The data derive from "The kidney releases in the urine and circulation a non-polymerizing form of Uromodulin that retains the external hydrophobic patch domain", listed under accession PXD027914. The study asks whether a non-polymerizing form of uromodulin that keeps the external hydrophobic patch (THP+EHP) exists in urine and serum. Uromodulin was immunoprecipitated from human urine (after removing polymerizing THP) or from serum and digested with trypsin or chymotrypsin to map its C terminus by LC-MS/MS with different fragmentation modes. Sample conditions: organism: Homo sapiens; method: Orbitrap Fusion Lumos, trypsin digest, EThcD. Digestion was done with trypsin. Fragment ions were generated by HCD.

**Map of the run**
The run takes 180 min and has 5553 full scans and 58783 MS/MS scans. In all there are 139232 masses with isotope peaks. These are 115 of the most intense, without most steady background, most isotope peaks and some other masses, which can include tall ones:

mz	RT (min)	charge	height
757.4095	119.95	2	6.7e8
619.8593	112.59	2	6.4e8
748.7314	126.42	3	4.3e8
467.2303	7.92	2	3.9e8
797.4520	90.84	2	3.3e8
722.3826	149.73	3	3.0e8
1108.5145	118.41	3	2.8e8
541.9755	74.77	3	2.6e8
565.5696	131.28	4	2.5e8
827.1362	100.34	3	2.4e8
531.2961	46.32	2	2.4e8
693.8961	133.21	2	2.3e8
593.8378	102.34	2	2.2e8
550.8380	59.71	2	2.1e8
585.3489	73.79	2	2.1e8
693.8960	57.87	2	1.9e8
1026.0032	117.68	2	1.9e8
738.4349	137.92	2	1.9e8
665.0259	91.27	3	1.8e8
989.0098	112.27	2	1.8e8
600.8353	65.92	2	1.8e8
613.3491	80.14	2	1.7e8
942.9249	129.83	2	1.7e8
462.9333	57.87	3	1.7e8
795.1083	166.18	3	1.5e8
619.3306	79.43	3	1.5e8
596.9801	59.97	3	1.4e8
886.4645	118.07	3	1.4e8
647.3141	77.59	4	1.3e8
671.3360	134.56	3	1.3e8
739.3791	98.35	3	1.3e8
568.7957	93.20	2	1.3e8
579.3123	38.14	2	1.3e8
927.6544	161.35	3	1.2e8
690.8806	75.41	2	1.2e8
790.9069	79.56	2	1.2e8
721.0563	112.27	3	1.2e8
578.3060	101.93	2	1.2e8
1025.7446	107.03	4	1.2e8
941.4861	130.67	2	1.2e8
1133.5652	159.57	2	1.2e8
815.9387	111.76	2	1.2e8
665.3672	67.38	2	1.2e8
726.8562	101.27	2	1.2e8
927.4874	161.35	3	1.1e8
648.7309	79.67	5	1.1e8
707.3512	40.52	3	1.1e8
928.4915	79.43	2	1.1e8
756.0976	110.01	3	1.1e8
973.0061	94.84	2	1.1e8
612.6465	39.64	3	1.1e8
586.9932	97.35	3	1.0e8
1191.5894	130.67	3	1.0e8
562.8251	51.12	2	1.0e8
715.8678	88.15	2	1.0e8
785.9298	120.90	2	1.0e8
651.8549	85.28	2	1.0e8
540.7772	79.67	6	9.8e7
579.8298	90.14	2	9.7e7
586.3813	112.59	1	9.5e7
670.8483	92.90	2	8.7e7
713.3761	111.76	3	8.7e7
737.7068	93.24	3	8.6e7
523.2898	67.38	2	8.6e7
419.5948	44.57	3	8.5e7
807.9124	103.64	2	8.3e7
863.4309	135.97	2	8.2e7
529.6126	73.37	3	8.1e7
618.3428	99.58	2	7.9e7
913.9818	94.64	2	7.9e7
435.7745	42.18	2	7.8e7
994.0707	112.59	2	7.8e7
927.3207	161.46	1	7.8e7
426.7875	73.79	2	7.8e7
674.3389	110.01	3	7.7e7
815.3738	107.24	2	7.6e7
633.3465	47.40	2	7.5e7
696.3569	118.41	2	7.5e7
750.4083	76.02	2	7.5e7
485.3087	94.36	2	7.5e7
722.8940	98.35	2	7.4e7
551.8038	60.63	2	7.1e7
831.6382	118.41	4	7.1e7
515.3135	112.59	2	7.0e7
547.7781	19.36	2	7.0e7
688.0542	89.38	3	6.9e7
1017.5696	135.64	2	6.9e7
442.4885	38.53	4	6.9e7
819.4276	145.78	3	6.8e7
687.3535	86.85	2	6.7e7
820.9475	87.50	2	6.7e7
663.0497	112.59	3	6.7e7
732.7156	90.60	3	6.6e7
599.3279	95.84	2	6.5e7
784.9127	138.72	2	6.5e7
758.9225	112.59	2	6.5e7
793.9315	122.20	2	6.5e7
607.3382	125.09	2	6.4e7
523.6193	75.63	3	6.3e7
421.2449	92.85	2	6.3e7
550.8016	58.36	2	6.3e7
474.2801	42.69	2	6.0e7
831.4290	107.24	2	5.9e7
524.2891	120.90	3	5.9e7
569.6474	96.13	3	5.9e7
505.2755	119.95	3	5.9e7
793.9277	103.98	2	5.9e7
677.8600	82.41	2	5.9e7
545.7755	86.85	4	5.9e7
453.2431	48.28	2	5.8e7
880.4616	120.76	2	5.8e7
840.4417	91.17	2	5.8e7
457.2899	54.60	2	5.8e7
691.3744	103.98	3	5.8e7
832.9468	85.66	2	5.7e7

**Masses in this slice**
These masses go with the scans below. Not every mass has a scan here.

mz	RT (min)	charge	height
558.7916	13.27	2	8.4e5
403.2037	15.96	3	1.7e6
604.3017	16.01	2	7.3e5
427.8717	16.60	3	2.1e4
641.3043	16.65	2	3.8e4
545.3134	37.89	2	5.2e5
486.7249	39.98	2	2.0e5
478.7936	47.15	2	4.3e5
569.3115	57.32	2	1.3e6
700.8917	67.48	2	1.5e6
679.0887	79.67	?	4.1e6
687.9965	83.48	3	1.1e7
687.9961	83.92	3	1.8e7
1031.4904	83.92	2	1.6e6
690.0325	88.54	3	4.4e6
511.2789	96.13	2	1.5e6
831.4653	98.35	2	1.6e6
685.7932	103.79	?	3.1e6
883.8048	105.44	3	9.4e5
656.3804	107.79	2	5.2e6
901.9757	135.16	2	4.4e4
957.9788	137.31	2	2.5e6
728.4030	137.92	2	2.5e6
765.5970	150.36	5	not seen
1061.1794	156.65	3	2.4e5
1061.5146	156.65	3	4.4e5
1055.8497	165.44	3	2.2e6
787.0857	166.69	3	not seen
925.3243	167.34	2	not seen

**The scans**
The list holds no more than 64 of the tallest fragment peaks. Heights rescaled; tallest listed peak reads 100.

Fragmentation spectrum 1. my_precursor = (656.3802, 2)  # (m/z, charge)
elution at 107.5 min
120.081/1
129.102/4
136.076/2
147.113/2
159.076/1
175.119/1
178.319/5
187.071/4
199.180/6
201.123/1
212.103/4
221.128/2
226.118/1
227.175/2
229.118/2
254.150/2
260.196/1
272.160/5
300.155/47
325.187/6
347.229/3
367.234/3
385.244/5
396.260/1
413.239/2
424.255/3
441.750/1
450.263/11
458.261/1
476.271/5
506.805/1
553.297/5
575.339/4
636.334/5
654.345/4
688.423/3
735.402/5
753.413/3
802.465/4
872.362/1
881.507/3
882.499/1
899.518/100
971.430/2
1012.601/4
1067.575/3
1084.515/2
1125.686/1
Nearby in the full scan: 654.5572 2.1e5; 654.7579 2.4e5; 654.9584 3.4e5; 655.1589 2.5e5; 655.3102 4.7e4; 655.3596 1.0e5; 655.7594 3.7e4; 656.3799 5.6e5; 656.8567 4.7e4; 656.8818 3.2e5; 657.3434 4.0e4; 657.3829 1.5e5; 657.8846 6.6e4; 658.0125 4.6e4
Fragment matches:
* 129.10 = y1-H2O+
* 147.11 = y1+
* 159.08 = a2+
* 187.07 = b2+
* 199.18 = internal LI-CO
* 201.12 = internal TV
* 212.10 = internal PN
* 227.18 = internal LI
* 229.12 = internal DL
* 272.16 = a3+
* 300.16 = b3+
* 325.19 = internal IPN
* 347.23 = y3+
* 385.24 = a4+
* 413.24 = b4+
* 424.26 = internal PNLV
* 441.75 = y8-NH3++
* 450.26 = y8++
* 458.26 = y4-H2O+
* 476.27 = y4+
* 506.81 = y9++
* 553.30 = internal PNLVE
* 575.34 = y5+
* 654.35 = internal PNLVET
* 688.42 = y6+
* 802.47 = y7+
* 881.51 = y8-H2O+
* 882.50 = y8-NH3+
* 899.52 = y8+
* 1012.60 = y9+
* 1125.69 = y10+
Possible sequences:
  ADLIPNLVETVK: 99%

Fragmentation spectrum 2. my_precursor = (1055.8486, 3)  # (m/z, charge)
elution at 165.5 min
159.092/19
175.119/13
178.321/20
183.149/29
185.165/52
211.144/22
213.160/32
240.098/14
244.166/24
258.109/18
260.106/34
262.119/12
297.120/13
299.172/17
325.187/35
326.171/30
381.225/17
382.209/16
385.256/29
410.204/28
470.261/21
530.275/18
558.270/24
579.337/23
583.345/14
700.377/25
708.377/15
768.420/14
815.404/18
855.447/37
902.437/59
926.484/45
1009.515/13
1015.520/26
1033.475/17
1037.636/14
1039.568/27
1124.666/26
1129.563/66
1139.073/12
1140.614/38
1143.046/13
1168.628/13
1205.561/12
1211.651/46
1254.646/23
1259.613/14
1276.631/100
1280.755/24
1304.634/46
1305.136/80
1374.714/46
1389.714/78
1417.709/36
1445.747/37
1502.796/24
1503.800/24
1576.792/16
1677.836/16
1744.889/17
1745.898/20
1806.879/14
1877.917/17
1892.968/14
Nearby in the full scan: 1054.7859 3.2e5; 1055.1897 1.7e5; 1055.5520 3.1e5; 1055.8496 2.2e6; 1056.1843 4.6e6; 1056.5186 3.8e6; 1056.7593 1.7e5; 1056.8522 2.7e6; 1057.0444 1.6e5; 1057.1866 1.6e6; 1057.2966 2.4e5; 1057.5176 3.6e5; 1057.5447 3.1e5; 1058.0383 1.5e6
Fragment matches:
* 159.09 = imm. W
* 175.12 = y1+
* 260.11 = b2+
* 299.17 = internal AGGL
* 325.19 = internal PIN
* 385.26 = y3+
* 530.28 = a6+
* 558.27 = b6+
* 579.34 = y5+
* 708.38 = y6+
* 855.45 = y7+
* 926.48 = y8+
* 1039.57 = y9+
* 1140.61 = y10+
* 1211.65 = y11+
* 1304.63 = y23++
* 1305.14 = y23++ isotope
* 1374.71 = y12+
* 1445.75 = y13+
* 1576.79 = y14+
* 1677.84 = y15+
* 1806.88 = y16+
* 1877.92 = y17+
Possible sequences:
  MQAGGLPINWGYAETMAYATLAFEGHPIR: 99%

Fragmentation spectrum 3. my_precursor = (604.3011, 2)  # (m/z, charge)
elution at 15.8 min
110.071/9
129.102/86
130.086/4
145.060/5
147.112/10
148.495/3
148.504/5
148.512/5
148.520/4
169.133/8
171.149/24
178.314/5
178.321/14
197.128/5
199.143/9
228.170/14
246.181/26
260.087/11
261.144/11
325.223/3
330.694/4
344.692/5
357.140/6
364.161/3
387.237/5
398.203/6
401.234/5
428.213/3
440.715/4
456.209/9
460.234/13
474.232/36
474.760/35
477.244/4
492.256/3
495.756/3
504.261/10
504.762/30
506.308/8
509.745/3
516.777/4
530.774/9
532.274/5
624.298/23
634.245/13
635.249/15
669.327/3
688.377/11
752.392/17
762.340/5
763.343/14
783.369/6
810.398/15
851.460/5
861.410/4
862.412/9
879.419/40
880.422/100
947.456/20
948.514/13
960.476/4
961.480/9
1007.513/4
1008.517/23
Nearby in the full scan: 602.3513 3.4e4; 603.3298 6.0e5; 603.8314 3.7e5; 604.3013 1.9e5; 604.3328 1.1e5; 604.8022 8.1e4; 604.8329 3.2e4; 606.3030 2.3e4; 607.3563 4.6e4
Fragment matches:
* 110.07 = imm. H
* 145.06 = b2+
* 260.09 = b3+
* 261.14 = y2+
* 325.22 = internal PVK
* 357.14 = b4+
* 364.16 = internal PEH
* 398.20 = y3+
* 428.21 = a5+
* 456.21 = b5+
* 474.23 = b9++
* 474.76 = y8++
* 477.24 = internal PEHL
* 492.26 = internal KPEH
* 530.77 = b10++
* 532.27 = y9++
* 624.30 = y5+
* 688.38 = internal PVKPEH
* 752.39 = y6+
* 810.40 = b8+
* 851.46 = y7+
* 947.46 = b9+
* 948.51 = y8+
Possible sequences:
  SGDPVKPEHLE: 99%

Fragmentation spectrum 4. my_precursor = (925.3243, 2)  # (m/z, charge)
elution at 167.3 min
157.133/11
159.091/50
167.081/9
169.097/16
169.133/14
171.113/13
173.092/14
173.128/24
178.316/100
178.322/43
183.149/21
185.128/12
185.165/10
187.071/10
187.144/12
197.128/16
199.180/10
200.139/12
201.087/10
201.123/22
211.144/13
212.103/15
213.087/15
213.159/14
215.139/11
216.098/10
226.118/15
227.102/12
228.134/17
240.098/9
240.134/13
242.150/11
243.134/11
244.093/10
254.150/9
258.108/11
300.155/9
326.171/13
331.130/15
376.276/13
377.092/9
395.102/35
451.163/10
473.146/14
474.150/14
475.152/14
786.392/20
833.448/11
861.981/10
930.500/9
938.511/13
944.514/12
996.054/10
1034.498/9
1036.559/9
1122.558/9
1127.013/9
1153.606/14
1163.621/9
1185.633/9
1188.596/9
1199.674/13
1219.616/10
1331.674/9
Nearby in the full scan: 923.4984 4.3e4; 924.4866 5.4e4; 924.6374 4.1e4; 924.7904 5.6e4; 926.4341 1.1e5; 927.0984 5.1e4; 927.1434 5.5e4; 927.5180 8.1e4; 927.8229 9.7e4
Fragment matches: none made
Possible sequences: no reliable match

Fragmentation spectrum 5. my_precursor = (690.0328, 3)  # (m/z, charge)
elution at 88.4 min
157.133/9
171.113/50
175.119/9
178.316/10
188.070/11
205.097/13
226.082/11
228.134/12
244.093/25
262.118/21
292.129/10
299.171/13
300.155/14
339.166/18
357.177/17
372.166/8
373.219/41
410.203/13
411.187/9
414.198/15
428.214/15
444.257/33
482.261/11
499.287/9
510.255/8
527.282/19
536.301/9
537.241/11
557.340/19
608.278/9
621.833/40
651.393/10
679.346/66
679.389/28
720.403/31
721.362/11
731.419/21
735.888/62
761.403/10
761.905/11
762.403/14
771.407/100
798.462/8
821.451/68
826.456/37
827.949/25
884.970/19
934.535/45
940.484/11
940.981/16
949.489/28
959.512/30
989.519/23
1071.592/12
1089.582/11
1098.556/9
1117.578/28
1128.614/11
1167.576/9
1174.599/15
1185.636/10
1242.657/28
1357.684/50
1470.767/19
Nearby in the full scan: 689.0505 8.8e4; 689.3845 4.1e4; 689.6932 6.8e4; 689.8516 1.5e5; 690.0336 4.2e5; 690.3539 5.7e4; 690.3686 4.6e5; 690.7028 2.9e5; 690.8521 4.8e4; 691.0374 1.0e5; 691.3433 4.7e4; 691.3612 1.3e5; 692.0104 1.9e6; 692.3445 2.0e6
Fragment matches:
* 171.11 = b2+
* 175.12 = y1+
* 226.08 = internal EN-H2O
* 228.13 = internal NL
* 244.09 = internal EN
* 299.17 = internal NLA
* 300.16 = b3+
* 339.17 = internal ENL-H2O
* 357.18 = internal ENL
* 373.22 = y3+
* 414.20 = b4+
* 428.21 = internal ENLA
* 444.26 = y4+
* 499.29 = a5+
* 510.26 = b5-NH3+
* 527.28 = b5+
* 536.30 = y9++
* 557.34 = y5+
* 621.83 = y12++
* 679.35 = y13++
* 720.40 = y6+
* 735.89 = y14++
* 762.40 = y15-H2O++
* 771.41 = y15++
* 821.45 = y7+
* 827.95 = y16++
* 884.97 = y17++
* 934.54 = y8+
* 940.98 = y18-NH3++
* 949.49 = y18++
* 1071.59 = y9+
* 1128.61 = y10+
* 1185.64 = y11+
* 1242.66 = y12+
* 1357.68 = y13+
* 1470.77 = y14+
Possible sequences:
  AVENLALDGGGHLTYLAPTR: 50%
  AVENLAIDGGGHLTYLAPTR: 50%

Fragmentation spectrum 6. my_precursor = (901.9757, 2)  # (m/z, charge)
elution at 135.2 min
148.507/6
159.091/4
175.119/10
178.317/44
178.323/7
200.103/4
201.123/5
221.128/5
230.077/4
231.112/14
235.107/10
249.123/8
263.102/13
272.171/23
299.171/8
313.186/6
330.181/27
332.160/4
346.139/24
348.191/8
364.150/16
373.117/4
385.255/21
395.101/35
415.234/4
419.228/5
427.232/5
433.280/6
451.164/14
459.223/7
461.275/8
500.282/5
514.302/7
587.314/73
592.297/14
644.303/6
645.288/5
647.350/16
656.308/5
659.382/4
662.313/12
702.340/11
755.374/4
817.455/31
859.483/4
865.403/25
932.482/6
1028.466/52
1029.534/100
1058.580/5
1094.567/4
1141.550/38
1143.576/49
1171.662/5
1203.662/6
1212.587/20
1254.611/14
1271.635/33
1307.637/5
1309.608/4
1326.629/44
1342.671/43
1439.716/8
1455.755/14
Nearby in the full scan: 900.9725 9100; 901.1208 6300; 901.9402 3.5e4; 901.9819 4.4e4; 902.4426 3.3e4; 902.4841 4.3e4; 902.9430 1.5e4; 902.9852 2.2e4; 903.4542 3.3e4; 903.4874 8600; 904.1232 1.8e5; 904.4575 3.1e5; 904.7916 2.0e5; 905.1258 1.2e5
Fragment matches:
* 175.12 = y1+
* 200.10 = internal AQ
* 201.12 = internal TV
* 221.13 = a2+
* 231.11 = b2-H2O+
* 235.11 = internal FD-CO
* 249.12 = b2+
* 263.10 = internal FD
* 272.17 = y2+
* 313.19 = internal LAQ
* 330.18 = b3-H2O+
* 348.19 = b3+
* 385.26 = y3+
* 427.23 = internal LAQN
* 433.28 = a4+
* 461.28 = b4+
* 500.28 = y4+
* 514.30 = b5-H2O+
* 645.29 = internal PDGIFD
* 647.35 = y5+
* 817.46 = y7+
* 932.48 = y8+
* 1029.53 = y9+
* 1143.58 = y10+
* 1254.61 = y11-NH3+
* 1271.64 = y11+
* 1342.67 = y12+
* 1455.76 = y13+
Possible sequences:
  FTVLAQNPDGIFDIPR: 99%

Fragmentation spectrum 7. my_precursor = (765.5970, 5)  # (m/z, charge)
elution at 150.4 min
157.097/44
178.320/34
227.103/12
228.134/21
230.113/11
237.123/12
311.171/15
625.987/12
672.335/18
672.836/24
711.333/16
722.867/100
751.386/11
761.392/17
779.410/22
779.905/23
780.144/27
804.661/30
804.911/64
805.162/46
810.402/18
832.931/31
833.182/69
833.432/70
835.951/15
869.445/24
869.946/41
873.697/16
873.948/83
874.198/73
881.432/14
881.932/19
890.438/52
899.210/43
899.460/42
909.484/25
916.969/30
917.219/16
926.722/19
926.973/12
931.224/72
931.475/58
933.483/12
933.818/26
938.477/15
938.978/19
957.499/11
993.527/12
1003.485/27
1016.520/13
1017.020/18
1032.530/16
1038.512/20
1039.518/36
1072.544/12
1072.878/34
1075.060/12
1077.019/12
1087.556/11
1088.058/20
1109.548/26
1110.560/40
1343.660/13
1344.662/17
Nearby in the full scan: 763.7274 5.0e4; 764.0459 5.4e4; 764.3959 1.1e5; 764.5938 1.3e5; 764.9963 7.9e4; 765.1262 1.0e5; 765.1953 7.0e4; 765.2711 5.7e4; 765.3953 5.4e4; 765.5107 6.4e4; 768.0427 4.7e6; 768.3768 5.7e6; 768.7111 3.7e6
Fragment matches:
* 230.11 = internal AAS
* 722.87 = y13++
* 779.41 = y14++
* 779.91 = y14++ isotope
* 835.95 = y15++
* 881.43 = b18-H2O++
* 881.93 = b18-NH3++
* 890.44 = b18++
* 909.48 = y16++
* 1003.49 = b20++
* 1032.53 = y9+
* 1077.02 = b21++
Possible sequences:
  GGDVELAKDIAMHVAASNPEFLLPSEVSAEAIEREK as its M+1 isotope: 60%

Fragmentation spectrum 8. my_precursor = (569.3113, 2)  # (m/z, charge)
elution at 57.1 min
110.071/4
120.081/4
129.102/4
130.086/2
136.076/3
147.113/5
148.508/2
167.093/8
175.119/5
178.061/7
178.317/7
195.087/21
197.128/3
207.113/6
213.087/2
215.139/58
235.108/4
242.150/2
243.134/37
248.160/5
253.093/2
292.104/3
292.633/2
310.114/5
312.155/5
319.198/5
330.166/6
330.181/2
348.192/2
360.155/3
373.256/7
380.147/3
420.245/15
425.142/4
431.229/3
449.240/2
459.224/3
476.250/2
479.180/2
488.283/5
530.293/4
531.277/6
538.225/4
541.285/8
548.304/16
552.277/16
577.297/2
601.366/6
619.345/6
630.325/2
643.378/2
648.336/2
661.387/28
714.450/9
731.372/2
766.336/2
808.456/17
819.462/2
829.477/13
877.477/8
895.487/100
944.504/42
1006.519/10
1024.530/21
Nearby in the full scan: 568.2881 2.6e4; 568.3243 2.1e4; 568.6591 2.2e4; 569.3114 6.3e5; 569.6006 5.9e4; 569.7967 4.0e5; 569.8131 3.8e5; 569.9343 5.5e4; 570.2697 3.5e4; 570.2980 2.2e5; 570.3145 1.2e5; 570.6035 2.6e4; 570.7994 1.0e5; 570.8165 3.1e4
Fragment matches:
* 120.08 = imm. F
* 129.10 = y1-H2O+
* 130.09 = y1-NH3+
* 147.11 = y1+
* 207.11 = internal SF-CO
* 215.14 = a2+
* 235.11 = internal SF
* 242.15 = internal LQ
* 243.13 = b2+
* 248.16 = y2+
* 312.16 = b3-H2O+
* 319.20 = y3+
* 330.17 = b3+
* 330.18 = internal SFL-H2O
* 348.19 = internal SFL
* 420.25 = y4+
* 459.22 = b4-H2O+
* 476.25 = internal SFLQ
* 530.29 = y5-H2O+
* 531.28 = y5-NH3+
* 548.30 = y5+
* 643.38 = y6-H2O+
* 661.39 = y6+
* 808.46 = y7+
* 877.48 = y8-H2O+
* 895.49 = y8+
* 1006.52 = y9-H2O+
* 1024.53 = y9+
Possible sequences:
  LESFLQTATK: 75%
  LESFIQTATK: 25%

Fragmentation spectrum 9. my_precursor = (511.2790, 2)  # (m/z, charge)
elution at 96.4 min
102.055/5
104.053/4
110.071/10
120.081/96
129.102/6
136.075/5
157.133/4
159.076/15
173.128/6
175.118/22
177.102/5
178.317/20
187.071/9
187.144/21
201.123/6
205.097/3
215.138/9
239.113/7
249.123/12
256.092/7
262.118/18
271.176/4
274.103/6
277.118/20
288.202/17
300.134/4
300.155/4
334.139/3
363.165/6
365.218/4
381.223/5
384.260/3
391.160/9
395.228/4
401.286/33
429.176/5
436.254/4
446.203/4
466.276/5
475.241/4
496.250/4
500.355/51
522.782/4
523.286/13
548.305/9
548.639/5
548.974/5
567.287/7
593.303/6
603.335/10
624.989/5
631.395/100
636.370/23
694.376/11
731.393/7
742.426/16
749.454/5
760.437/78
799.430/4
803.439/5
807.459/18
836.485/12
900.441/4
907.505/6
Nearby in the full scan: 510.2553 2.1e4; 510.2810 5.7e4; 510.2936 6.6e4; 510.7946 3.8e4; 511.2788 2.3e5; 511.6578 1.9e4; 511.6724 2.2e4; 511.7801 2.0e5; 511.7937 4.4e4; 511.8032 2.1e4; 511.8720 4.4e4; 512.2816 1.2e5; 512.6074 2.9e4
Fragment matches:
* 102.06 = imm. E
* 104.05 = imm. M
* 120.08 = imm. F
* 175.12 = y1+
* 177.10 = internal GF-CO
* 205.10 = internal GF
* 249.12 = internal FE-CO
* 262.12 = b3+
* 271.18 = y2-NH3+
* 277.12 = internal FE
* 288.20 = y2+
* 334.14 = internal GFE
* 363.17 = a4+
* 384.26 = y3-NH3+
* 391.16 = b4+
* 401.29 = y3+
* 500.36 = y4+
* 631.40 = y5+
* 742.43 = y6-H2O+
* 760.44 = y6+
* 907.51 = y7+
Possible sequences:
  GGFEMVLLR: 99%
Further peaks fit a co-eluting peptide: DASLLSAFAK (2+, m/z 511.78): b2+ 187.07, b3+ 274.10, y3+ 365.22, y4+ 436.25, y5+ 523.29, y6+ 636.37, y7+ 749.45, y8+ 836.49

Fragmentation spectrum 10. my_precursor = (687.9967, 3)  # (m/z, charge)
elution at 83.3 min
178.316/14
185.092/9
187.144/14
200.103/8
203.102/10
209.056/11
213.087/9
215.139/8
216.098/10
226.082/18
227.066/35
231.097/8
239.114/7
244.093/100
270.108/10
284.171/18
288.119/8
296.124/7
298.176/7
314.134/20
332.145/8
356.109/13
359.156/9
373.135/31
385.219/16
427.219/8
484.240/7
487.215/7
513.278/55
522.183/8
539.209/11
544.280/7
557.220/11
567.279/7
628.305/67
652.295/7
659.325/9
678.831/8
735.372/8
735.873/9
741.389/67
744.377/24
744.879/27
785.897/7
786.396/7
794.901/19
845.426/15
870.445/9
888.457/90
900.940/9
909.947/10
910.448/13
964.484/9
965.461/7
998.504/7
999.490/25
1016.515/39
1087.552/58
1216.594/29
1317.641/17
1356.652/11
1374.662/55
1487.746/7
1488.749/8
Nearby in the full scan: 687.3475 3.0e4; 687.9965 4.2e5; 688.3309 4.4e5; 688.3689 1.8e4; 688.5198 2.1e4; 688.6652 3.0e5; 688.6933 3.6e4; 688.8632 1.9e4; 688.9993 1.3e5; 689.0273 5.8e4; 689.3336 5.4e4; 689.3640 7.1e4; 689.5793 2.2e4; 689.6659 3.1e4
Fragment matches:
* 185.09 = internal TT-H2O
* 187.14 = internal TL-CO
* 200.10 = internal AQ
* 203.10 = internal TT
* 213.09 = internal ET-H2O
* 215.14 = internal TL
* 216.10 = a2+
* 226.08 = b2-H2O+
* 227.07 = b2-NH3+
* 231.10 = internal ET
* 239.11 = internal TH
* 244.09 = b2+
* 270.11 = internal GTE-H2O
* 284.17 = y2+
* 288.12 = internal GTE
* 314.13 = internal ETT-H2O
* 332.15 = internal ETT
* 356.11 = b3-NH3+
* 359.16 = internal QET
* 373.14 = b3+
* 385.22 = y3+
* 513.28 = y5+
* 544.28 = y10++
* 557.22 = b5-H2O+
* 628.31 = y6+
* 659.33 = y12++
* 678.83 = y13-H2O++
* 735.37 = y14-H2O++
* 735.87 = y14-H2O++ isotope
* 741.39 = y7+
* 744.38 = y14++
* 744.88 = y14++ isotope
* 785.90 = y15-H2O++
* 786.40 = y15-H2O++ isotope
* 794.90 = y15++
* 845.43 = y16++
* 870.45 = y8-H2O+
* 888.46 = y8+
* 900.94 = y17-H2O++
* 909.95 = y17++
* 910.45 = y17++ isotope
* 965.46 = y18-NH3++
* 998.50 = y9-H2O+
* 999.49 = y9-NH3+
* 1016.52 = y9+
* 1087.55 = y10+
* 1216.59 = y11+
* 1317.64 = y12+
* 1356.65 = y13-H2O+
* 1374.66 = y13+
* 1487.75 = y14+
* 1488.75 = y14+ isotope
Possible sequences:
  DQETTLGTEAQFLDGATHK: 99%

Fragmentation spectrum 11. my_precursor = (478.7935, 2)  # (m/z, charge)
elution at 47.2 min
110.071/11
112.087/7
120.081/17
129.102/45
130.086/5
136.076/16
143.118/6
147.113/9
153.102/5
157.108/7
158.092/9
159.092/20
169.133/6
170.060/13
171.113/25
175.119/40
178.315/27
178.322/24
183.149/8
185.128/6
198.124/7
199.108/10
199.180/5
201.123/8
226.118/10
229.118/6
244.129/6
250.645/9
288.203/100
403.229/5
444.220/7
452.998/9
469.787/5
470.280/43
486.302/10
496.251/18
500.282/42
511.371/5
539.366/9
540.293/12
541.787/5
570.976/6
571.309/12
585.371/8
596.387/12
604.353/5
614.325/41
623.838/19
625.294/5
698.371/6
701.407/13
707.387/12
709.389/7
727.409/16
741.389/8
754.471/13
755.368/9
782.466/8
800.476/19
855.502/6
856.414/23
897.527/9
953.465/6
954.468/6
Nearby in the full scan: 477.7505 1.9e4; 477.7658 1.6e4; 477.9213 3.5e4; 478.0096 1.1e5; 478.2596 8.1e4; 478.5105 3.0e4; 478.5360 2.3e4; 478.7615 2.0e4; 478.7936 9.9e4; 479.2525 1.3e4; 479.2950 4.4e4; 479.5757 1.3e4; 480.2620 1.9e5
Fragment matches:
* 112.09 = imm. R-NH3
* 157.11 = y1-H2O+
* 158.09 = y1-NH3+
* 159.09 = imm. W
* 175.12 = y1+
* 469.79 = precursor-H2O++
* 470.28 = precursor-NH3++
* 511.37 = a5+
* 539.37 = b5+
* 596.39 = b6+
* 701.41 = y6+
* 754.47 = a7+
* 782.47 = b7+
* 800.48 = y7+
Possible sequences:
  RVGLIGWR: 98%
Further peaks fit a co-eluting peptide: TPTGERPSIDKLNPDLR (4+, m/z 478.01): b2+ 199.11, y2+ 288.20, y3+ 403.23, y4+ 500.28, y5+ 614.33, y6+ 727.41, y7+ 855.50

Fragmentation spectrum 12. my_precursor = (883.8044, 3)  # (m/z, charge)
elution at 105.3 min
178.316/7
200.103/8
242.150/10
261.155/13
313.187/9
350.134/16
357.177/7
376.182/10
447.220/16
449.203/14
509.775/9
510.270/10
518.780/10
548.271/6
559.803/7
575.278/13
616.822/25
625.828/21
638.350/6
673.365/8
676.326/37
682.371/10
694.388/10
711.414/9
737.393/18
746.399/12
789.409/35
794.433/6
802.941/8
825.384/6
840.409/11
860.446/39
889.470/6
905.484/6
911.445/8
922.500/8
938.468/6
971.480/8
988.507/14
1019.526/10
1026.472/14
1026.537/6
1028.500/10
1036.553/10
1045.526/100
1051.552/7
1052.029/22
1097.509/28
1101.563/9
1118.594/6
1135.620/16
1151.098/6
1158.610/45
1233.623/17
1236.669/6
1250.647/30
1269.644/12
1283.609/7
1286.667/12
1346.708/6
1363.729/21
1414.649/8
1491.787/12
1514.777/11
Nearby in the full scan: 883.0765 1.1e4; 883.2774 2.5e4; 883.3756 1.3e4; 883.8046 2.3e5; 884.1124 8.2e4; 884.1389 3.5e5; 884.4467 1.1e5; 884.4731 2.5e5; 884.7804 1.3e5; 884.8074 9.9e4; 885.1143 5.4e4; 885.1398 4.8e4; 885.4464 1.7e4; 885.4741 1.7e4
Fragment matches:
* 200.10 = b2+
* 242.15 = internal LQ
* 261.16 = y3+
* 313.19 = b3+
* 357.18 = internal DLQ
* 376.18 = y4+
* 447.22 = y5+
* 509.78 = b9-H2O++
* 510.27 = b9-NH3++
* 518.78 = b9++
* 559.80 = b10-NH3++
* 575.28 = y6+
* 616.82 = b11-H2O++
* 625.83 = b11++
* 673.37 = b12-H2O++
* 676.33 = y7+
* 682.37 = b12++
* 694.39 = b6-NH3+
* 711.41 = b6+
* 737.39 = b13-H2O++
* 746.40 = b13++
* 789.41 = y8+
* 794.43 = b14-NH3++
* 802.94 = b14++
* 860.45 = y9+
* 905.48 = b8-NH3+
* 971.48 = y10-NH3+
* 988.51 = y10+
* 1019.53 = b9-NH3+
* 1028.50 = y11-NH3+
* 1036.55 = b9+
* 1045.53 = y11+
* 1118.59 = b10-NH3+
* 1135.62 = b10+
* 1158.61 = y12+
* 1233.62 = b11-NH3+
* 1250.65 = b11+
* 1269.64 = y13-NH3+
* 1286.67 = y13+
* 1346.71 = b12-NH3+
* 1363.73 = b12+
* 1491.79 = b13+
* 1514.78 = y15+
Possible sequences:
  QALLREPNNVDLQLGQALTQADGGK: 99%
Further peaks fit a co-eluting peptide: GEYVVPRPQPIM[+15.9949]AVADASDYSLQK (3+, m/z 884.11): b3+ 350.13, b4+ 449.20, b5+ 548.27, y5+ 638.35, y7+ 840.41, y8+ 911.45, y9+ 1026.47, b9+ 1026.54, y10+ 1097.51, b11+ 1236.67, y13+ 1414.65

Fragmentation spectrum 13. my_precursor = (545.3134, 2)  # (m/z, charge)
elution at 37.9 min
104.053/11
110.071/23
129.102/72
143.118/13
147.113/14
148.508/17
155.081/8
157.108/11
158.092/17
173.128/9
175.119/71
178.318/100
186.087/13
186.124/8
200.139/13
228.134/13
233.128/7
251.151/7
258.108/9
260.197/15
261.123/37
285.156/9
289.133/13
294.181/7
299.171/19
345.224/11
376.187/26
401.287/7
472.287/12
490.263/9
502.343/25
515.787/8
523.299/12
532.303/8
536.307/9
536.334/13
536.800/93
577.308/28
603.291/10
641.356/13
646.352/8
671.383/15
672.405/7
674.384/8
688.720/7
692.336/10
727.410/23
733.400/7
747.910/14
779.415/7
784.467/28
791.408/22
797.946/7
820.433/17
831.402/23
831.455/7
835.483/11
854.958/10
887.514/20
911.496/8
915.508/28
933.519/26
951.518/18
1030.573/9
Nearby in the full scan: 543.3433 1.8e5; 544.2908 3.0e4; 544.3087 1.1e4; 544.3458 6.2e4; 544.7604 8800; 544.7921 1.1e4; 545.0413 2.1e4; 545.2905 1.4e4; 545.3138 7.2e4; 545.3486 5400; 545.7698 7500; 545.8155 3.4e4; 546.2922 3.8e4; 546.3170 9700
Fragment matches:
* 104.05 = imm. M
* 157.11 = y1-H2O+
* 158.09 = y1-NH3+
* 175.12 = y1+
* 289.13 = y2-NH3+
* 536.31 = precursor-H2O++
* 536.80 = precursor-NH3++
* 671.38 = b6+
* 733.40 = y6+
* 784.47 = b7+
* 820.43 = y7+
* 887.51 = a8+
* 915.51 = b8+
* 933.52 = y8+
Possible sequences:
  RLSVNTLMR: 90%

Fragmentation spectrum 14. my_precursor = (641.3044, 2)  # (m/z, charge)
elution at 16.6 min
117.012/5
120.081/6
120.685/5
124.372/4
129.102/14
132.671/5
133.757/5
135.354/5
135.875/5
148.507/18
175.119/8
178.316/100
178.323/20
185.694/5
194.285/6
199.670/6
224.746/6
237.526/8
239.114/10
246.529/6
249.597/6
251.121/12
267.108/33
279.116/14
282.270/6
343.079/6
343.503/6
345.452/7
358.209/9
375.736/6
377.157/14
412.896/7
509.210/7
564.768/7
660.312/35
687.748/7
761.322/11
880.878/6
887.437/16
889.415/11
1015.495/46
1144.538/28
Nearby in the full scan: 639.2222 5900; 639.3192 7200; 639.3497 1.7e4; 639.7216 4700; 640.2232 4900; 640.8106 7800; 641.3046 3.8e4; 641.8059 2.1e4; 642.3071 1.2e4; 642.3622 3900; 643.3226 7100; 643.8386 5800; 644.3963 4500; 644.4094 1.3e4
Fragment matches:
* 175.12 = y1+
* 239.11 = a2+
* 267.11 = b2+
* 377.16 = b3-H2O+
* 509.21 = b4+
* 660.31 = y6+
* 887.44 = y8+
* 1015.50 = y9+
* 1144.54 = y10+
Possible sequences:
  HEQNIGPEAMR: 95%

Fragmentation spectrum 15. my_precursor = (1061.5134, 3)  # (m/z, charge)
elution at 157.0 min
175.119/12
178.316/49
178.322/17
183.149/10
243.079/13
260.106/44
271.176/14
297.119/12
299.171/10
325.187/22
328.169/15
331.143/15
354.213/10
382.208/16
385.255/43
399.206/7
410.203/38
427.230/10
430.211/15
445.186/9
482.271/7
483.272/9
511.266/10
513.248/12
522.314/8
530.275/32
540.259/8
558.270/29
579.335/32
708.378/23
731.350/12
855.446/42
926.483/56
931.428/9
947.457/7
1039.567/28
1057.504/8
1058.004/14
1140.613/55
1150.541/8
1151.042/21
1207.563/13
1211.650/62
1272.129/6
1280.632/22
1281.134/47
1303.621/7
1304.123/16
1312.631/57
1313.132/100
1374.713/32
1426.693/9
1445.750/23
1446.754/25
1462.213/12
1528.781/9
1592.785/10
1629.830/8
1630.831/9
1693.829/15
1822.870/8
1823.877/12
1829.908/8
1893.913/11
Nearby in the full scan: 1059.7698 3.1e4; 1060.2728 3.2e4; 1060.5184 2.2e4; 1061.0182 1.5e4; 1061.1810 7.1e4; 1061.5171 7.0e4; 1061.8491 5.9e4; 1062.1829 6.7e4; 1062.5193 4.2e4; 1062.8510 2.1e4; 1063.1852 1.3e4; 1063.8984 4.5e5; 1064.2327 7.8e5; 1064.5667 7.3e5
Fragment matches:
* 175.12 = y1+
* 243.08 = b2-NH3+
* 260.11 = b2+
* 271.18 = y2-NH3+
* 299.17 = internal AGGL
* 325.19 = internal PIN
* 331.14 = b3+
* 385.26 = y3+
* 445.19 = b5+
* 511.27 = internal PINW
* 522.31 = y4+
* 530.28 = a6+
* 540.26 = b6-H2O+
* 558.27 = b6+
* 579.34 = y5+
* 708.38 = y6+
* 731.35 = internal PINWGY
* 855.45 = y7+
* 926.48 = y8+
* 947.46 = y17++
* 1039.57 = y9+
* 1057.50 = y19++
* 1058.00 = y19++ isotope
* 1140.61 = y10+
* 1150.54 = y20++
* 1151.04 = y20++ isotope
* 1207.56 = y21++
* 1211.65 = y11+
* 1280.63 = y23-CH4SO++
* 1281.13 = y23-CH4SO++ isotope
* 1303.62 = y23-H2O++
* 1304.12 = y23-NH3++
* 1312.63 = y23++
* 1313.13 = y23++ isotope
* 1374.71 = y12+
* 1445.75 = y13+
* 1446.75 = y13+ isotope
* 1528.78 = y14-CH4SO+
* 1592.79 = y14+
* 1629.83 = y15-CH4SO+
* 1630.83 = y15-CH4SO+ isotope
* 1693.83 = y15+
* 1822.87 = y16+
* 1823.88 = y16+ isotope
* 1829.91 = y17-CH4SO+
* 1893.91 = y17+
Possible sequences:
  MQAGGLPINWGYAETM[+15.9949]AYATLAFEGHPIR as its M+1 isotope: 99%

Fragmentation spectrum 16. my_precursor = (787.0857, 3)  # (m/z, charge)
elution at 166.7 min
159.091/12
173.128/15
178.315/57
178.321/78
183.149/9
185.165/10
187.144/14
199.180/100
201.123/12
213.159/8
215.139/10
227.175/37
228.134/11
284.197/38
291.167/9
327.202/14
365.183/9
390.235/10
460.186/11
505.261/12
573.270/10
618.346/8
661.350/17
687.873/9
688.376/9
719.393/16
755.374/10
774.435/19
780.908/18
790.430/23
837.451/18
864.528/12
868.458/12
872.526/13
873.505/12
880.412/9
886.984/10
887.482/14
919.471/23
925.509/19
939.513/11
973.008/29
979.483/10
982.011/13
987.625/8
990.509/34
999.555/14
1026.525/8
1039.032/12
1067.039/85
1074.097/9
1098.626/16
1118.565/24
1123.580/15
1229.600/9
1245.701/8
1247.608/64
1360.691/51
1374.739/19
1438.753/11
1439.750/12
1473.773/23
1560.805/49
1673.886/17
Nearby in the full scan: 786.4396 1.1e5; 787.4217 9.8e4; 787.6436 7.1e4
Fragment matches:
* 173.13 = internal LS-CO
* 185.17 = internal VL-CO
* 187.14 = internal TL-CO
* 199.18 = a2+
* 201.12 = internal LS
* 213.16 = internal VL
* 215.14 = internal TL
* 227.18 = b2+
* 284.20 = b3+
* 390.24 = y3+
* 505.26 = y4+
* 618.35 = y5+
* 719.39 = y6+
* 780.91 = y14++
* 790.43 = y7+
* 837.45 = y15++
* 868.46 = b9-H2O+
* 886.98 = y16++
* 887.48 = y16++ isotope
* 919.47 = y8+
* 973.01 = y18++
* 990.51 = y9+
* 999.56 = b10+
* 1067.04 = y20++
* 1118.57 = y10+
* 1123.58 = y21++
* 1229.60 = y11-H2O+
* 1247.61 = y11+
* 1360.69 = y12+
* 1473.77 = y13+
* 1560.81 = y14+
* 1673.89 = y15+
Possible sequences:
  ILGMGDVLSLIEQAEATLDKDK: 99%

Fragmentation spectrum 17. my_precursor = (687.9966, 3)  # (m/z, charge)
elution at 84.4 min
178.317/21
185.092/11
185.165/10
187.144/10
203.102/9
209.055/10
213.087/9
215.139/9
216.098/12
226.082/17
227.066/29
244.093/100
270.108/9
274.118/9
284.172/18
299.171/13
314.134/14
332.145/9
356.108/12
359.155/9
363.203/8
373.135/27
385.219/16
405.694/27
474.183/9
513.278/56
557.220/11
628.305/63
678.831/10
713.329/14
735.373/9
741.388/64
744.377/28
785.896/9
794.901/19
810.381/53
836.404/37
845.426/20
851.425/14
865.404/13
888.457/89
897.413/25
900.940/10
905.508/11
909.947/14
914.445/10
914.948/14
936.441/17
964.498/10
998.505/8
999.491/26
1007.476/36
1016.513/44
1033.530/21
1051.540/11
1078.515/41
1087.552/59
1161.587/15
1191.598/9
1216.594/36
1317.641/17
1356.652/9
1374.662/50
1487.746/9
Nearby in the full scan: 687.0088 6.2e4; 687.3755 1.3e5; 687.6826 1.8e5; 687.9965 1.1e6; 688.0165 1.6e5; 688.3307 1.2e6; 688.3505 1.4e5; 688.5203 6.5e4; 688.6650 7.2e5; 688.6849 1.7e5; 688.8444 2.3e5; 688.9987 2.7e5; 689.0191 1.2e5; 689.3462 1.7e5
Same precursor as scan 10. The peaks in common include scan 10's y11+, y12+, y13+, y14+, y14++, y15++, y16++ and y17++.
Fragment matches:
* 185.09 = internal TT-H2O
* 187.14 = internal TL-CO
* 203.10 = internal TT
* 215.14 = internal TL
* 216.10 = a2+
* 226.08 = b2-H2O+
* 227.07 = b2-NH3+
* 244.09 = b2+
* 284.17 = y2+
* 314.13 = internal ETT-H2O
* 332.15 = internal ETT
* 356.11 = b3-NH3+
* 359.16 = internal QET
* 373.14 = b3+
* 385.22 = y3+
* 474.18 = b4+
* 513.28 = y5+
* 557.22 = b5-H2O+
* 628.31 = y6+
* 678.83 = y13-H2O++
* 735.37 = y14-H2O++
* 741.39 = y7+
* 744.38 = y14++
* 785.90 = y15-H2O++
* 794.90 = y15++
* 845.43 = y16++
* 888.46 = y8+
* 900.94 = y17-H2O++
* 909.95 = y17++
* 998.51 = y9-H2O+
* 999.49 = y9-NH3+
* 1016.51 = y9+
* 1087.55 = y10+
* 1216.59 = y11+
* 1317.64 = y12+
* 1356.65 = y13-H2O+
* 1374.66 = y13+
* 1487.75 = y14+
Possible sequences:
  DQETTLGTEAQFLDGATHK: 99%

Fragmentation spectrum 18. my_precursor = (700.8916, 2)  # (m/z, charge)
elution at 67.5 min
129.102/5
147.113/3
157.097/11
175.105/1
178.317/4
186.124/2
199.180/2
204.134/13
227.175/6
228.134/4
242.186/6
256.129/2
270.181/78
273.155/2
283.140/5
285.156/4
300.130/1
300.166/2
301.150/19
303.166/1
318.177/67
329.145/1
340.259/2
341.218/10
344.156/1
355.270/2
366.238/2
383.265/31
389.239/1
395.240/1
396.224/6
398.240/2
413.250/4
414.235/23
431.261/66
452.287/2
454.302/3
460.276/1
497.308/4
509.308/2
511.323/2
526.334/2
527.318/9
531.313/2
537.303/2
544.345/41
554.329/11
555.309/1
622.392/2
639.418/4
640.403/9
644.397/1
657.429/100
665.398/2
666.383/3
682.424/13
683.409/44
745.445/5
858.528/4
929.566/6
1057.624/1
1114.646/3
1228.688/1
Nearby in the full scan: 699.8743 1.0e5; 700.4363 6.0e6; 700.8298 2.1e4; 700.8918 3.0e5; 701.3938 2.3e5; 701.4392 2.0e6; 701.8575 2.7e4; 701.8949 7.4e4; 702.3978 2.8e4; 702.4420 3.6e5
Fragment matches:
* 129.10 = y1-H2O+
* 147.11 = y1+
* 344.16 = b4+
* 389.24 = y3+
* 460.28 = y4+
* 531.31 = y5+
* 644.40 = y6+
* 745.45 = y7+
* 858.53 = y8+
* 929.57 = y9+
* 1057.62 = y10+
* 1114.65 = y11+
* 1228.69 = y12+
Possible sequences:
  ATNGQALTLAAIEK: 90%

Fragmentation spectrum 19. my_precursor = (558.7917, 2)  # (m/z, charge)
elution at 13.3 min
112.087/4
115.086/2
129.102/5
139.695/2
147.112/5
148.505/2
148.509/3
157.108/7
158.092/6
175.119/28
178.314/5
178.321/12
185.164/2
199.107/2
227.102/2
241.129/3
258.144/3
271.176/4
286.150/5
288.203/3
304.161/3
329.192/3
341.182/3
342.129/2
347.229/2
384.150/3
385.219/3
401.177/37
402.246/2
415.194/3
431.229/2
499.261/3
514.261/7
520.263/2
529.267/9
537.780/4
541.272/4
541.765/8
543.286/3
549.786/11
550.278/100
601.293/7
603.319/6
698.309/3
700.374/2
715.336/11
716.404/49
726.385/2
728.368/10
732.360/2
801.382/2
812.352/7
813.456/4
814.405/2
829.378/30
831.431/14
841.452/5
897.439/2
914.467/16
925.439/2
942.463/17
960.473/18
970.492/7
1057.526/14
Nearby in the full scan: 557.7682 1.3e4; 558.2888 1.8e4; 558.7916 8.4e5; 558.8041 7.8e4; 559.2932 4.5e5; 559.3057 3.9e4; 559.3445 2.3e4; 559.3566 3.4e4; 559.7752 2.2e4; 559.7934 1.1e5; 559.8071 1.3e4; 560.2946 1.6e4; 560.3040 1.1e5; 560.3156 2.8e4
Fragment matches:
* 112.09 = imm. R-NH3
* 157.11 = y1-H2O+
* 158.09 = y1-NH3+
* 175.12 = y1+
* 271.18 = y2-NH3+
* 286.15 = b2+
* 288.20 = y2+
* 384.15 = b3-NH3+
* 385.22 = y3-NH3+
* 401.18 = b3+
* 402.25 = y3+
* 415.19 = b7++
* 499.26 = y4-NH3+
* 514.26 = b4+
* 549.79 = precursor-H2O++
* 550.28 = precursor-NH3++
* 601.29 = b5+
* 603.32 = y5+
* 698.31 = b6-NH3+
* 715.34 = b6+
* 716.40 = y6+
* 801.38 = a7+
* 812.35 = b7-NH3+
* 814.41 = y7-NH3+
* 829.38 = b7+
* 831.43 = y7+
* 914.47 = a8+
* 925.44 = b8-NH3+
* 942.46 = b8+
* 960.47 = y8+
Possible sequences:
  REDLSNNLR: 99%

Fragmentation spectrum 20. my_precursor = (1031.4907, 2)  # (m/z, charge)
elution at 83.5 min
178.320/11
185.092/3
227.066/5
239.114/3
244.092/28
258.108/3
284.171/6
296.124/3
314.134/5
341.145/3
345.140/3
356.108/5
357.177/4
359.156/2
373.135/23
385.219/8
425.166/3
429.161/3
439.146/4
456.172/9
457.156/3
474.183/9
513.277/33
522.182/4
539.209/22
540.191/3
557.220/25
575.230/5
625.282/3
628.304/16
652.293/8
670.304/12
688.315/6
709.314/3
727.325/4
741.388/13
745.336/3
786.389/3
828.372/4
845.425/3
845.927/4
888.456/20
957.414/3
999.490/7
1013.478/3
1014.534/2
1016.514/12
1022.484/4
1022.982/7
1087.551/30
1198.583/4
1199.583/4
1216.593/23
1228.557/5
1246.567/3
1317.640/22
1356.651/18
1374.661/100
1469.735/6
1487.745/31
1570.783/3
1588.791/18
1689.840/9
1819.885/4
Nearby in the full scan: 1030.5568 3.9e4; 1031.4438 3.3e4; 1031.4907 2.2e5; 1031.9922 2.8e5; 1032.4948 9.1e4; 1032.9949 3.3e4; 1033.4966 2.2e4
The same neutral mass as scan 17, in a different charge state. Recurring here: that scan's y8+, y9+, y10+, y11+, y12+, y13+, y14+ and y16++.
Fragment matches:
* 227.07 = b2-NH3+
* 239.11 = internal TH
* 244.09 = b2+
* 258.11 = internal QE
* 284.17 = y2+
* 341.15 = internal QET-H2O
* 345.14 = a3+
* 356.11 = b3-NH3+
* 357.18 = internal LDGA
* 359.16 = internal QET
* 373.14 = b3+
* 385.22 = y3+
* 456.17 = b4-H2O+
* 457.16 = b4-NH3+
* 474.18 = b4+
* 513.28 = y5+
* 557.22 = b5-H2O+
* 575.23 = b5+
* 628.30 = y6+
* 670.30 = b6-H2O+
* 688.32 = b6+
* 727.33 = b7-H2O+
* 741.39 = y7+
* 745.34 = b7+
* 786.39 = y15-NH3++
* 828.37 = b8-H2O+
* 845.43 = y16++
* 845.93 = y16++ isotope
* 888.46 = y8+
* 957.41 = b9-H2O+
* 999.49 = y9-NH3+
* 1016.51 = y9+
* 1022.48 = precursor-H2O++
* 1022.98 = precursor-NH3++
* 1087.55 = y10+
* 1198.58 = y11-H2O+
* 1199.58 = y11-H2O+ isotope
* 1216.59 = y11+
* 1317.64 = y12+
* 1356.65 = y13-H2O+
* 1374.66 = y13+
* 1469.74 = y14-H2O+
* 1487.75 = y14+
* 1570.78 = y15-H2O+
* 1588.79 = y15+
* 1689.84 = y16+
Possible sequences:
  DQETTLGTEAQFLDGATHK: 99%

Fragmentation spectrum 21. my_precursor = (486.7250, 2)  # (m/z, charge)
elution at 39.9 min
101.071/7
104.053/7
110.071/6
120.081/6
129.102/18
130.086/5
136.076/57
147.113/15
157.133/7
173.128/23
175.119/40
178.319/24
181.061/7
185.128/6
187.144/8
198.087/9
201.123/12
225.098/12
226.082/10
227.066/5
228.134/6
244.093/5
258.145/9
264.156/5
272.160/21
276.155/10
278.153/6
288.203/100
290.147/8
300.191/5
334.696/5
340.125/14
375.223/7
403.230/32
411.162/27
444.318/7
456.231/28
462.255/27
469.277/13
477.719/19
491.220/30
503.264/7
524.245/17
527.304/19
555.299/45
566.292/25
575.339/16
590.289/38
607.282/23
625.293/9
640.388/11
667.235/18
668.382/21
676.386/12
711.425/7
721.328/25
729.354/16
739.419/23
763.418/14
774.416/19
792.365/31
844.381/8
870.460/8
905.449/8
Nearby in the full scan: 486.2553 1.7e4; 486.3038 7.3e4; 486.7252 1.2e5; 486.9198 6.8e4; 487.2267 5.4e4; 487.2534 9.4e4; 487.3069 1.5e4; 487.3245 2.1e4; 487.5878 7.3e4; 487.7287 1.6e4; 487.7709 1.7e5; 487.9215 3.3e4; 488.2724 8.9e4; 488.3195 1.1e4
Fragment matches:
* 101.07 = a1+
* 136.08 = imm. Y
* 175.12 = y1+
* 226.08 = b2-H2O+
* 227.07 = b2-NH3+
* 244.09 = b2+
* 288.20 = y2+
* 403.23 = y3+
* 477.72 = precursor-H2O++
* 566.29 = y4+
* 667.24 = b5-H2O+
* 729.35 = y5+
* 844.38 = y6+
Possible sequences:
  QDYYDIR: 99%
Further peaks fit a co-eluting peptide: RGGQGVIAMVSNDR (3+, m/z 487.25): y2+ 290.15, b5+ 456.23, y4+ 491.22, b6+ 555.30, y5+ 590.29, b7+ 668.38, y6+ 721.33, b8+ 739.42, y7+ 792.37, b9+ 870.46, y8+ 905.45

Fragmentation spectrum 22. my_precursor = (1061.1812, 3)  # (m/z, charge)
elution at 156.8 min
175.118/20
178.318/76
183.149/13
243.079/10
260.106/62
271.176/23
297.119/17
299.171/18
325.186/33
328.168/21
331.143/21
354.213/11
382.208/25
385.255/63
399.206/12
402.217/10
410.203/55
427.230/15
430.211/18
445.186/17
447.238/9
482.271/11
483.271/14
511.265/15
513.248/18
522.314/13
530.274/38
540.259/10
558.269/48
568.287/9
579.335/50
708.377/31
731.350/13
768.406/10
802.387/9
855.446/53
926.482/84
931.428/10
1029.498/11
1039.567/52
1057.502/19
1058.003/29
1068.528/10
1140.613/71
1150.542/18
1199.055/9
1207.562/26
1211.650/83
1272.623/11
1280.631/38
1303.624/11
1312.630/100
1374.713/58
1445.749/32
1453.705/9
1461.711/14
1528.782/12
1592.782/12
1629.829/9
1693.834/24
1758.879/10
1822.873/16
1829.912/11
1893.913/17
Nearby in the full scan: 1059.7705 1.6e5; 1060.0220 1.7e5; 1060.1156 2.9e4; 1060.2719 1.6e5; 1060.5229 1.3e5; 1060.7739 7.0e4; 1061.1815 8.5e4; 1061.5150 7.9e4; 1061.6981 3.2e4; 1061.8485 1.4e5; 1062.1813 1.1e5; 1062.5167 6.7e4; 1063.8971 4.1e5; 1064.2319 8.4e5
Relative to scan 2, the neutral mass is about 16.00 Da heavier. Recurring here: that scan's y6+, y7+, y8+, y9+, y10+, y11+, y12+ and y13+. Moved by the same mass, divided by the ion's charge: scan 2's y14+ to 1592.78, y15+ to 1693.83, y16+ to 1822.87, y17+ to 1893.91, y23++ to 1312.63.
Fragment matches:
* 175.12 = y1+
* 243.08 = b2-NH3+
* 260.11 = b2+
* 271.18 = y2-NH3+
* 299.17 = internal AGGL
* 325.19 = internal PIN
* 331.14 = b3+
* 385.26 = y3+
* 445.19 = b5+
* 511.27 = internal PINW
* 522.31 = y4+
* 530.27 = a6+
* 540.26 = b6-H2O+
* 558.27 = b6+
* 568.29 = internal PINWG
* 579.34 = y5+
* 708.38 = y6+
* 731.35 = internal PINWGY
* 768.41 = b8+
* 855.45 = y7+
* 926.48 = y8+
* 1039.57 = y9+
* 1057.50 = y19++
* 1058.00 = y19++ isotope
* 1068.53 = b10+
* 1140.61 = y10+
* 1150.54 = y20++
* 1199.06 = y21-NH3++
* 1207.56 = y21++
* 1211.65 = y11+
* 1280.63 = y23-CH4SO++
* 1303.62 = y23-H2O++
* 1312.63 = y23++
* 1374.71 = y12+
* 1445.75 = y13+
* 1461.71 = y27++
* 1528.78 = y14-CH4SO+
* 1592.78 = y14+
* 1629.83 = y15-CH4SO+
* 1693.83 = y15+
* 1758.88 = y16-CH4SO+
* 1822.87 = y16+
* 1829.91 = y17-CH4SO+
* 1893.91 = y17+
Possible sequences:
  MQAGGLPINWGYAETM[+15.9949]AYATLAFEGHPIR: 99%

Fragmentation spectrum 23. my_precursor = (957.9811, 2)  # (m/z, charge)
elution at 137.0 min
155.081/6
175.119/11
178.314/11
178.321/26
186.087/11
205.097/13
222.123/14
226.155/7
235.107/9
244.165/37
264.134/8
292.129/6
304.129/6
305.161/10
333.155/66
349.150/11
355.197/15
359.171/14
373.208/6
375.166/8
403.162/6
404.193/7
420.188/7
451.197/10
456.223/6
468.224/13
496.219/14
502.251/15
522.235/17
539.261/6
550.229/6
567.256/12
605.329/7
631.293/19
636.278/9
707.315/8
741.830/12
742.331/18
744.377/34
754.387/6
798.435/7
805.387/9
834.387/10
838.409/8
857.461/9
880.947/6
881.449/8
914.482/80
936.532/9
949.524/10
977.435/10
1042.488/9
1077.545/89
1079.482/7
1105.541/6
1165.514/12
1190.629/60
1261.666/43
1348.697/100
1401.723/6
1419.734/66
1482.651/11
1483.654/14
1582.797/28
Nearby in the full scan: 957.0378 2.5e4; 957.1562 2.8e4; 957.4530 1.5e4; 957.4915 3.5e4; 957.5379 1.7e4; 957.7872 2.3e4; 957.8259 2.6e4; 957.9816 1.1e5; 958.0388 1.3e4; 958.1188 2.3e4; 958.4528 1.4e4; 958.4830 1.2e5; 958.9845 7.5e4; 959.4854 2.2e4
Fragment matches:
* 186.09 = internal GQ
* 205.10 = b2+
* 226.16 = y2-H2O+
* 235.11 = internal YA
* 244.17 = y2+
* 264.13 = internal QY-CO
* 292.13 = internal QY
* 305.16 = a3+
* 333.16 = b3+
* 349.15 = internal GQY
* 355.20 = y3-H2O+
* 373.21 = y3+
* 420.19 = internal GQYA
* 468.22 = a4+
* 496.22 = b4+
* 502.25 = y4+
* 539.26 = a5+
* 550.23 = b5-NH3+
* 567.26 = b5+
* 631.29 = y5+
* 636.28 = b6-H2O+
* 707.32 = b7-H2O+
* 744.38 = y6+
* 838.41 = b8+
* 857.46 = y7+
* 914.48 = y8+
* 1077.55 = y9+
* 1190.63 = y10+
* 1261.67 = y11+
* 1348.70 = y12+
* 1401.72 = y13-H2O+
* 1419.73 = y13+
* 1582.80 = y14+
Possible sequences:
  FGQYASALYGILEEEPK: 99%
Further peaks fit a co-eluting peptide: YNGVAAMEILGTPAPGYSTGDAMAEVER (3+, m/z 957.45): y1+ 175.12, y7+ 805.39, y9+ 977.44, y11+ 1165.51, y14+ 1482.65

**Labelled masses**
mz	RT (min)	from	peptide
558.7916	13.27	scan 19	REDLSNNLR
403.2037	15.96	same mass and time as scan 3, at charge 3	SGDPVKPEHLE
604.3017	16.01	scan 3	SGDPVKPEHLE
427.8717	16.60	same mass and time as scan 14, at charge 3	HEQNIGPEAMR
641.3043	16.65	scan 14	HEQNIGPEAMR
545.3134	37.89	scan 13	RLSVNTLMR
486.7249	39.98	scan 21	QDYYDIR
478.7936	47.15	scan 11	RVGLIGWR
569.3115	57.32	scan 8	LESFLQTATK (I or L uncertain)
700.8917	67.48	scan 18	ATNGQALTLAAIEK
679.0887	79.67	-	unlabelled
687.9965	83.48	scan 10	DQETTLGTEAQFLDGATHK
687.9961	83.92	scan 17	DQETTLGTEAQFLDGATHK
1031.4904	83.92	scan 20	DQETTLGTEAQFLDGATHK
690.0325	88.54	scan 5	AVENLALDGGGHLTYLAPTR (I or L uncertain)
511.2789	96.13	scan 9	GGFEMVLLR
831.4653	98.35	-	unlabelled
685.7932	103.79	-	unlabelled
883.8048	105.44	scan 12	QALLREPNNVDLQLGQALTQADGGK
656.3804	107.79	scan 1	ADLIPNLVETVK
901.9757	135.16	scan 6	FTVLAQNPDGIFDIPR
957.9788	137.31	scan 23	FGQYASALYGILEEEPK
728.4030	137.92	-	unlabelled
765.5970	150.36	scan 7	GGDVELAKDIAMHVAASNPEFLLPSEVSAEAIEREK as its M+1 isotope (uncertain)
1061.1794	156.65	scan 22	MQAGGLPINWGYAETM[+15.9949]AYATLAFEGHPIR
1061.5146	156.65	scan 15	MQAGGLPINWGYAETM[+15.9949]AYATLAFEGHPIR as its M+1 isotope
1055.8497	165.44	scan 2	MQAGGLPINWGYAETMAYATLAFEGHPIR
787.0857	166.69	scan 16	ILGMGDVLSLIEQAEATLDKDK
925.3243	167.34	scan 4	unlabelled